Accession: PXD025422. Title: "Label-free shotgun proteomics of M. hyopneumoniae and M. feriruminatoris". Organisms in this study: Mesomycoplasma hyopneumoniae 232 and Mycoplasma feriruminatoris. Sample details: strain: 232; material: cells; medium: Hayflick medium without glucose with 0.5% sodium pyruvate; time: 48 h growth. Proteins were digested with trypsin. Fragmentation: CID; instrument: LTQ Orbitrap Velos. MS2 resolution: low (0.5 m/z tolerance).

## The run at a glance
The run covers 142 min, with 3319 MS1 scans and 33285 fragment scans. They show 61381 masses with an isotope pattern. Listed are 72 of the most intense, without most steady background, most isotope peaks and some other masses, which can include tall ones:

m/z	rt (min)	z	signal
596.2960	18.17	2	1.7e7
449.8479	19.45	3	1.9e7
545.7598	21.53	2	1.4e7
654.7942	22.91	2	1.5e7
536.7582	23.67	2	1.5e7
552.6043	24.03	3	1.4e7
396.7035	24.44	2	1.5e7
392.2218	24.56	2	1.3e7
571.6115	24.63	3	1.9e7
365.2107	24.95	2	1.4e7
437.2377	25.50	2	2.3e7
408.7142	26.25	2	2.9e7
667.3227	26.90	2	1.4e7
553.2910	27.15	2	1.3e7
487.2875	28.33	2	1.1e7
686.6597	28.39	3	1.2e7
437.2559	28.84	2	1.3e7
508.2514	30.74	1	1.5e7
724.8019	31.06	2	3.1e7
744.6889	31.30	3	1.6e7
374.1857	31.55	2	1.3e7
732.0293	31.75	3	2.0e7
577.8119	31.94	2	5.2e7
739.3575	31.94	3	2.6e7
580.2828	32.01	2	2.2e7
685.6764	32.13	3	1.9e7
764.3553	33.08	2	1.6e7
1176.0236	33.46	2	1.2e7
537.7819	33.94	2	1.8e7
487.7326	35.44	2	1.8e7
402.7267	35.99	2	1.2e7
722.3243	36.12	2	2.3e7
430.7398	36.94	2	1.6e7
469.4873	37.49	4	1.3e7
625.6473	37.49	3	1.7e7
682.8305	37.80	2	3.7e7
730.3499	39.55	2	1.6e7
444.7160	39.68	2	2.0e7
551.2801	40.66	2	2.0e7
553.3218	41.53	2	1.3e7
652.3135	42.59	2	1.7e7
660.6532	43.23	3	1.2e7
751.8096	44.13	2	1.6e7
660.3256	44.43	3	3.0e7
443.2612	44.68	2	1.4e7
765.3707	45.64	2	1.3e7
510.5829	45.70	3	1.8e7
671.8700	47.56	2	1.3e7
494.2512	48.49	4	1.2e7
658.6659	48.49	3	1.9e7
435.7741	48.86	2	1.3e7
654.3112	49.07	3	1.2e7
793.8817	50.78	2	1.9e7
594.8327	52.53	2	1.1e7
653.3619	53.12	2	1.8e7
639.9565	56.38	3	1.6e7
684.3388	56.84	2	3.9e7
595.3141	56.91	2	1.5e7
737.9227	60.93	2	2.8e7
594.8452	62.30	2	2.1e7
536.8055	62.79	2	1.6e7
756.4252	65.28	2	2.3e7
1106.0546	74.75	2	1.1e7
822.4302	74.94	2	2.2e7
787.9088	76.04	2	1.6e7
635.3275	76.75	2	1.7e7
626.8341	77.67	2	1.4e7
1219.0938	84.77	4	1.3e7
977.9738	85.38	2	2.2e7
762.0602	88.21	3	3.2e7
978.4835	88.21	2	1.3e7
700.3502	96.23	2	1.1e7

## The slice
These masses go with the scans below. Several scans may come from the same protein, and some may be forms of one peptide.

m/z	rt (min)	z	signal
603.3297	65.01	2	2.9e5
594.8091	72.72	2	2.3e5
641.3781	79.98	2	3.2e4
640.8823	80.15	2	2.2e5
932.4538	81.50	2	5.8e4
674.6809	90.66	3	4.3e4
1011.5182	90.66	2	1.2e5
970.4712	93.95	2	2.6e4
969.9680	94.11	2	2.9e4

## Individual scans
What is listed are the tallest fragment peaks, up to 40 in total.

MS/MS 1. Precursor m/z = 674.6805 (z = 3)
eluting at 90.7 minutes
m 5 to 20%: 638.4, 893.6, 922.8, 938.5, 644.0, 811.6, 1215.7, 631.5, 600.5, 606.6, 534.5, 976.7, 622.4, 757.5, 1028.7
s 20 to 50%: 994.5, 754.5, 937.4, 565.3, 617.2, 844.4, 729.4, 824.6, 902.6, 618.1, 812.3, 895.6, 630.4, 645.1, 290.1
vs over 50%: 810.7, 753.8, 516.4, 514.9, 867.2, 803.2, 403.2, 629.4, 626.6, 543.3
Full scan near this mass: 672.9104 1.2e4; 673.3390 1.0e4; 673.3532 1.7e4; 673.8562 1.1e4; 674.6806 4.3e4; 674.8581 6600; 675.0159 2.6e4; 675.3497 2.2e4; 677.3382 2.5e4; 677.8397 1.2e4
Assigned peaks: [(403.2, "y_3 +LDR"), (516.4, "y_4 +I"), (629.4, "y_5 +L"), (757.5, "y_6 +Q"), (844.4, "y_7 +S"), (1028.7, "y_9 +PS"), (514.9, "y_9++"), (543.3, "y_10++ +G"), (729.4, "y_14++"), (803.2, "y_15++ +F"), (902.6, "y_17++ +AQ"), (565.3, "b_5"), (622.4, "b_6 +G"), (937.4, "b_9 +SDL"), (994.5, "b_10 +G"), (753.8, "b_15++"), (810.7, "b_16++ +I"), (534.5, "y_10-H2O++"), (893.6, "y_17-H2O++"), (290.1, "y_2 or b_3"), (867.2, "y_16++ or b_17++"), (630.4, "y_5 isotope"), (938.5, "b_9 isotope")]
Putative peptide: AFAQFGSDLGPSSQLILDR, probability 0.99
From: ATP synthase subunit alpha (atpA, Q601Z7, Mesomycoplasma hyopneumoniae)

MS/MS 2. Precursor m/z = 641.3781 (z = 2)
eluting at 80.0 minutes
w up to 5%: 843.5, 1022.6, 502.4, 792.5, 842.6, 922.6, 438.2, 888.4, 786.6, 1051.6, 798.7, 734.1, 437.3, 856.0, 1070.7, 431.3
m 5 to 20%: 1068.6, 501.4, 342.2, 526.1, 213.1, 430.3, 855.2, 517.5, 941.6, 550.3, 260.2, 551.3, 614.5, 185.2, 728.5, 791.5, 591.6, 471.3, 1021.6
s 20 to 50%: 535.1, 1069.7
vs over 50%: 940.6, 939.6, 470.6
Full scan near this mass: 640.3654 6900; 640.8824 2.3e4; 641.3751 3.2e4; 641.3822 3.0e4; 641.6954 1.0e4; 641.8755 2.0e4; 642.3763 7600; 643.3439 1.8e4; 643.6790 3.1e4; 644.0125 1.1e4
Assigned peaks: [(260.2, "y_2 +LK"), (430.3, "y_4 +GI"), (501.4, "y_5 +A"), (614.5, "y_6 +L"), (728.5, "y_7 +N"), (843.5, "y_8 +N[+0.9840]"), (940.6, "y_9 +P"), (470.6, "y_9++"), (1069.7, "y_10 +E"), (213.1, "b_2 +VL"), (342.2, "b_3 +E"), (1022.6, "b_10"), (922.6, "y_9-H2O"), (1051.6, "y_10-H2O"), (185.2, "a_2"), (431.3, "y_4 isotope"), (502.4, "y_5 isotope"), (941.6, "y_9 isotope"), (1070.7, "y_10 isotope")]
Putative peptide: VLEPN[+0.9840]NLAGILK, probability 0.85; VLEPNNLAGILK at M+1, probability 0.05; VLEPNN[+0.9840]LAGILK, probability 0.05
From: ATP synthase subunit alpha (atpA, Q601Z7, Mesomycoplasma hyopneumoniae)

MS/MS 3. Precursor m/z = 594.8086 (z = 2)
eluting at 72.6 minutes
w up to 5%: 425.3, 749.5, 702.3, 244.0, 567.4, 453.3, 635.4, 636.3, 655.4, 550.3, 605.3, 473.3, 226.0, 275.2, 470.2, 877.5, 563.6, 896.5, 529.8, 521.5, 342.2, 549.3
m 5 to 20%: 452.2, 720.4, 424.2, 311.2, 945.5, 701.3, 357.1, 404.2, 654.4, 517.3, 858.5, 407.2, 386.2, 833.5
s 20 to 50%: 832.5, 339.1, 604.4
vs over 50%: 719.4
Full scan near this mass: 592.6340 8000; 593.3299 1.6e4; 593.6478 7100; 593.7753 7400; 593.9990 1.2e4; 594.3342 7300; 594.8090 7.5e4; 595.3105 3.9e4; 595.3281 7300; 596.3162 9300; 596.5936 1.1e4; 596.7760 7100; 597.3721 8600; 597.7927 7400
Assigned peaks: [(275.2, "y_2 +QK"), (404.2, "y_3 +E"), (517.3, "y_4 +L"), (604.4, "y_5 +S"), (719.4, "y_6 +D"), (832.5, "y_7 +I"), (945.5, "y_8 +L"), (473.3, "y_8++"), (244.0, "b_2 +EN"), (357.1, "b_3 +L"), (470.2, "b_4 +I"), (386.2, "y_3-H2O"), (701.3, "y_6-H2O"), (226.0, "b_2-H2O"), (339.1, "b_3-H2O"), (452.2, "b_4-H2O"), (567.4, "b_5-H2O"), (654.4, "b_6-H2O"), (896.5, "b_8-H2O"), (605.3, "y_5 isotope"), (720.4, "y_6 isotope"), (833.5, "y_7 isotope")]
Putative peptide: ENLIDSLEQK, probability 0.99
From: ATP synthase subunit alpha (atpA, Q601Z7, Mesomycoplasma hyopneumoniae)

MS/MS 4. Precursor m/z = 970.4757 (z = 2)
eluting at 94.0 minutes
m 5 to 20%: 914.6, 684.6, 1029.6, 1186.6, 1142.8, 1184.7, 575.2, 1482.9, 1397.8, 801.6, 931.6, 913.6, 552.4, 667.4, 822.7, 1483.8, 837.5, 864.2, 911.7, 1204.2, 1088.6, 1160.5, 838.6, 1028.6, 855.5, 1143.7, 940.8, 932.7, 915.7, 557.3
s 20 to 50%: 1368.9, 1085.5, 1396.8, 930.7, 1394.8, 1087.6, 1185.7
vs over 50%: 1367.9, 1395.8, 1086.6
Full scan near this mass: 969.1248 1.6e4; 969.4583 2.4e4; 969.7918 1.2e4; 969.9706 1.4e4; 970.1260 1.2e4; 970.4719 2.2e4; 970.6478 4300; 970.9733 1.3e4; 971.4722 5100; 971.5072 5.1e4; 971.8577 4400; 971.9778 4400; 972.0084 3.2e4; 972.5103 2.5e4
Assigned peaks: [(552.4, "y_4"), (667.4, "y_5 +D"), (913.6, "y_7 +FV"), (1028.6, "y_8 +D"), (1085.5, "y_9 +G"), (1184.7, "y_10 +V"), (1394.8, "y_12 +PI"), (911.7, "b_9"), (837.5, "b_8-NH3")]
Putative peptide: LNETSPIVGDFVDFEEK at M+1, probability 0.60; LN[+0.9840]ETSPIVGDFVDFEEK, probability 0.30
A deamidated peptide is hard to tell from a heavier isotope of the unmodified one.
From: Small ribosomal subunit biogenesis GTPase RsgA (rsgA, Q601H2, Mesomycoplasma hyopneumoniae)

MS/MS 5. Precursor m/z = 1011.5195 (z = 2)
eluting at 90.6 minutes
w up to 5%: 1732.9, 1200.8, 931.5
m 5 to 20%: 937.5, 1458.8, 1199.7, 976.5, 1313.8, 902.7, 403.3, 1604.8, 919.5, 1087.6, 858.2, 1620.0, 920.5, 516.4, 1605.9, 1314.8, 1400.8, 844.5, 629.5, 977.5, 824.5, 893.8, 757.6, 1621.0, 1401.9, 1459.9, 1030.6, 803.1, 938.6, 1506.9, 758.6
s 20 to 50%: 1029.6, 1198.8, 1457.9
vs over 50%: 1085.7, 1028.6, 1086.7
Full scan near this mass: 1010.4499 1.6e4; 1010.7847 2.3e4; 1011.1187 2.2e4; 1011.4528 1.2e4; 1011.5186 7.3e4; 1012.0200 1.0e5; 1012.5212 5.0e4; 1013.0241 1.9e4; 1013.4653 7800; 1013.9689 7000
The same neutral mass as scan 1, at another charge and at about the same time. Shared peaks include that scan's y_3, y_4, y_5, y_6, y_7, y_9, y_15++ and y_17++.
Assigned peaks: [(403.3, "y_3 +LDR"), (516.4, "y_4 +I"), (629.5, "y_5 +L"), (757.6, "y_6 +Q"), (844.5, "y_7 +S"), (931.5, "y_8 +S"), (1028.6, "y_9 +P"), (1085.7, "y_10 +G"), (1198.8, "y_11 +L"), (1313.8, "y_12 +D"), (1400.8, "y_13 +S"), (1457.9, "y_14 +G"), (1604.8, "y_15 +F"), (803.1, "y_15++"), (902.7, "y_17++ +AQ"), (824.5, "b_8"), (937.5, "b_9 +L"), (1506.9, "b_15"), (1620.0, "b_16 +I"), (919.5, "b_9-H2O"), (976.5, "b_10-H2O"), (938.6, "b_9 isotope"), (1029.6, "y_9 isotope"), (1086.7, "y_10 isotope"), (1199.7, "y_11 isotope"), (1314.8, "y_12 isotope"), (1401.9, "y_13 isotope"), (1458.8, "y_14 isotope"), (1605.9, "y_15 isotope"), (1621.0, "b_16 isotope")]
Putative peptide: AFAQFGSDLGPSSQLILDR, probability 0.99
From: ATP synthase subunit alpha (atpA, Q601Z7, Mesomycoplasma hyopneumoniae)

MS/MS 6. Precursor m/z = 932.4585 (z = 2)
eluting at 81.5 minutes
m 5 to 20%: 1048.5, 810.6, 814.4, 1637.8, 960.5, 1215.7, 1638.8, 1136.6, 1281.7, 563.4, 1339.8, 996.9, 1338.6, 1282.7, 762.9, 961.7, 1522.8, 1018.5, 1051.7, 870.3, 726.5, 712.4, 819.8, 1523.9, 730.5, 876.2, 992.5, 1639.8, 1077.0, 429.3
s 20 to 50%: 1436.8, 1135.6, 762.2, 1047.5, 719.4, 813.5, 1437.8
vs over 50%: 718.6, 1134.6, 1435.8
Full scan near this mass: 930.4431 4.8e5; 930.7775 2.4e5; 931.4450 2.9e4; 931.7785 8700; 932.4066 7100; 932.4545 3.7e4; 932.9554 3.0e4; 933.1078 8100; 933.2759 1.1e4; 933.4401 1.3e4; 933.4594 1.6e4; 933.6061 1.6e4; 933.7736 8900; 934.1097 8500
Assigned peaks: [(563.4, "y_5"), (726.5, "y_6 +Y"), (813.5, "y_7 +S"), (960.5, "y_8 +F"), (1047.5, "y_9 +S"), (1134.6, "y_10 +S"), (1281.7, "y_11 +F"), (1338.6, "y_12 +G"), (1435.8, "y_13 +P"), (718.6, "y_13++"), (1522.8, "y_14 +S"), (762.2, "y_14++"), (1637.8, "y_15 +D"), (819.8, "y_15++"), (876.2, "y_16++ +I"), (429.3, "b_4"), (730.5, "b_7 +PGF"), (1051.7, "b_10 +SSF"), (810.6, "y_15-H2O++"), (712.4, "b_7-H2O"), (961.7, "y_8 isotope"), (1048.5, "y_9 isotope"), (1135.6, "y_10 isotope"), (1282.7, "y_11 isotope"), (1339.8, "y_12 isotope"), (1436.8, "y_13 isotope"), (1523.9, "y_14 isotope"), (1638.8, "y_15 isotope")]
Putative peptide: IIDSPGFSSFSYSEISK, probability 0.99
From: Small ribosomal subunit biogenesis GTPase RsgA (rsgA, Q601H2, Mesomycoplasma hyopneumoniae)

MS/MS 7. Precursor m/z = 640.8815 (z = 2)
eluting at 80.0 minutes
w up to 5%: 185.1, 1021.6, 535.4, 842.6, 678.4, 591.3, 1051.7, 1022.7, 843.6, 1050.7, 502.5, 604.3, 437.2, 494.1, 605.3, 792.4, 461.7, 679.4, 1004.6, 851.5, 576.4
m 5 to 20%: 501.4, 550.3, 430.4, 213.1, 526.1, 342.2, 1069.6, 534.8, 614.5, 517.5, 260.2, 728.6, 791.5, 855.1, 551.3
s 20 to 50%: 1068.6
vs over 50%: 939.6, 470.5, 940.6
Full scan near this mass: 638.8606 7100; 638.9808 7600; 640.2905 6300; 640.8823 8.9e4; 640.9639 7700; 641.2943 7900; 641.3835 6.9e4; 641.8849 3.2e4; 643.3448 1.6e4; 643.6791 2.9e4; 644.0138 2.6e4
Compared with scan 2, this peptide measures about 0.99 Da lighter. Shared peaks include scan 2's b_2, b_3, y_2, y_4, y_5, y_6, y_7 and y_9++.
Assigned peaks: [(260.2, "y_2 +LK"), (430.4, "y_4 +GI"), (501.4, "y_5 +A"), (614.5, "y_6 +L"), (728.6, "y_7 +N"), (842.6, "y_8 +N"), (939.6, "y_9 +P"), (470.5, "y_9++"), (1068.6, "y_10 +E"), (534.8, "y_10++"), (213.1, "b_2 +VL"), (342.2, "b_3 +E"), (851.5, "b_8"), (1021.6, "b_10 +GI"), (1050.7, "y_10-H2O"), (1051.7, "y_10-NH3"), (526.1, "y_10-H2O++"), (1004.6, "b_10-NH3"), (185.1, "a_2"), (502.5, "y_5 isotope"), (843.6, "y_8 isotope"), (940.6, "y_9 isotope"), (1022.7, "b_10 isotope"), (1069.6, "y_10 isotope")]
Putative peptide: VLEPNNLAGILK, probability 0.99
From: ATP synthase subunit alpha (atpA, Q601Z7, Mesomycoplasma hyopneumoniae)

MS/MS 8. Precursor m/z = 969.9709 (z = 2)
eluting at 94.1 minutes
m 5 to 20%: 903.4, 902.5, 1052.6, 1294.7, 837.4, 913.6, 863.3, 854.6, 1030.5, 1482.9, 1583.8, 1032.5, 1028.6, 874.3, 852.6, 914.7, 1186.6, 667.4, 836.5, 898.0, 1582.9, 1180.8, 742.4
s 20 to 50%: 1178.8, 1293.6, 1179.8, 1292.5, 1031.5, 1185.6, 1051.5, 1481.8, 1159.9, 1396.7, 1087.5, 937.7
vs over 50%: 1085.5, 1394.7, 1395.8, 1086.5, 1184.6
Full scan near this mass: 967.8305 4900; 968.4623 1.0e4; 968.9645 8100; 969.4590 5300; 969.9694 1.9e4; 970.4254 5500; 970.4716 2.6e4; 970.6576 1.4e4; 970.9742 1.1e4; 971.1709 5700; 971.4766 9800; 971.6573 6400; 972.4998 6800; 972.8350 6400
Assigned peaks: [(667.4, "y_5"), (913.6, "y_7 +FV"), (1028.6, "y_8 +D"), (1085.5, "y_9 +G"), (1184.6, "y_10 +V"), (1394.7, "y_12 +PI"), (1481.8, "y_13 +S"), (1582.9, "y_14 +T"), (854.6, "b_8"), (836.5, "b_8-H2O"), (837.4, "b_8-NH3"), (1086.5, "y_9 isotope"), (1185.6, "y_10 isotope"), (1395.8, "y_12 isotope"), (1482.9, "y_13 isotope"), (1583.8, "y_14 isotope")]
Putative peptide: LNETSPIVGDFVDFEEK, probability 0.99
From: Small ribosomal subunit biogenesis GTPase RsgA (rsgA, Q601H2, Mesomycoplasma hyopneumoniae)

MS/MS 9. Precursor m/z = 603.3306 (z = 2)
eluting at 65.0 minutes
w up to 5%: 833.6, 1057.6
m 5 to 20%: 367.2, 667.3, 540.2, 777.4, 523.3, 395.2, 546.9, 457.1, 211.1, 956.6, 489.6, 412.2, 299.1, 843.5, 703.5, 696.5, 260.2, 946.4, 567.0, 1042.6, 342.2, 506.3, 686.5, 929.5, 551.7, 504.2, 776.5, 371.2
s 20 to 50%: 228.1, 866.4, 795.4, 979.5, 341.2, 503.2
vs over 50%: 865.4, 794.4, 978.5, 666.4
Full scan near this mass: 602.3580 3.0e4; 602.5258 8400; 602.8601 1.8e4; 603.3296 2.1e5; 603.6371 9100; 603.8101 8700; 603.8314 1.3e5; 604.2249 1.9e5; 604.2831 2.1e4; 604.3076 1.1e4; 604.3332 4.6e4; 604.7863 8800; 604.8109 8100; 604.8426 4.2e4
Assigned peaks: [(260.2, "y_2 +LK"), (503.2, "y_4 +NE"), (666.4, "y_5 +Y"), (794.4, "y_6 +Q"), (865.4, "y_7 +A"), (978.5, "y_8 +L"), (489.6, "y_8++"), (546.9, "y_9++ +N"), (228.1, "b_2 +LN"), (341.2, "b_3 +L"), (412.2, "b_4 +A"), (540.2, "b_5 +Q"), (703.5, "b_6 +Y"), (946.4, "b_8 +NE"), (371.2, "y_3-H2O"), (777.4, "y_6-NH3"), (211.1, "b_2-NH3"), (395.2, "b_4-NH3"), (523.3, "b_5-NH3"), (686.5, "b_6-NH3"), (929.5, "b_8-NH3"), (1042.6, "b_9-NH3"), (504.2, "y_4 isotope"), (667.3, "y_5 isotope"), (795.4, "y_6 isotope"), (866.4, "y_7 isotope"), (979.5, "y_8 isotope")]
Putative peptide: LNLAQYNELK, probability 0.99
From: ATP synthase subunit alpha (atpA, Q601Z7, Mesomycoplasma hyopneumoniae)

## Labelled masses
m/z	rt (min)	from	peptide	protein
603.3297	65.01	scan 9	LNLAQYNELK	atpA
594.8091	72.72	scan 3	ENLIDSLEQK	atpA
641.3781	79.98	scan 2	VLEPN[+0.9840]NLAGILK (modification uncertain)	atpA
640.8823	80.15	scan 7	VLEPNNLAGILK	atpA
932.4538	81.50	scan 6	IIDSPGFSSFSYSEISK	rsgA
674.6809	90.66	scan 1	AFAQFGSDLGPSSQLILDR	atpA
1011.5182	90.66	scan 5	AFAQFGSDLGPSSQLILDR	atpA
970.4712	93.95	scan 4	LNETSPIVGDFVDFEEK at M+1 (uncertain)	rsgA
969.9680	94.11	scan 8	LNETSPIVGDFVDFEEK	rsgA

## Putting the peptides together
- Scans 1, 2, 3, 5, 7 and 9: 4 peptides of ATP synthase subunit alpha (atpA, Q601Z7, Mesomycoplasma hyopneumoniae). These scans cover residues 383-411, 441-450 and 481-492 of its 507 residues.
- Scans 4, 6 and 8: 2 peptides of Small ribosomal subunit biogenesis GTPase RsgA (rsgA, Q601H2, Mesomycoplasma hyopneumoniae). These scans cover residues 35-51 and 206-222 of its 285 residues.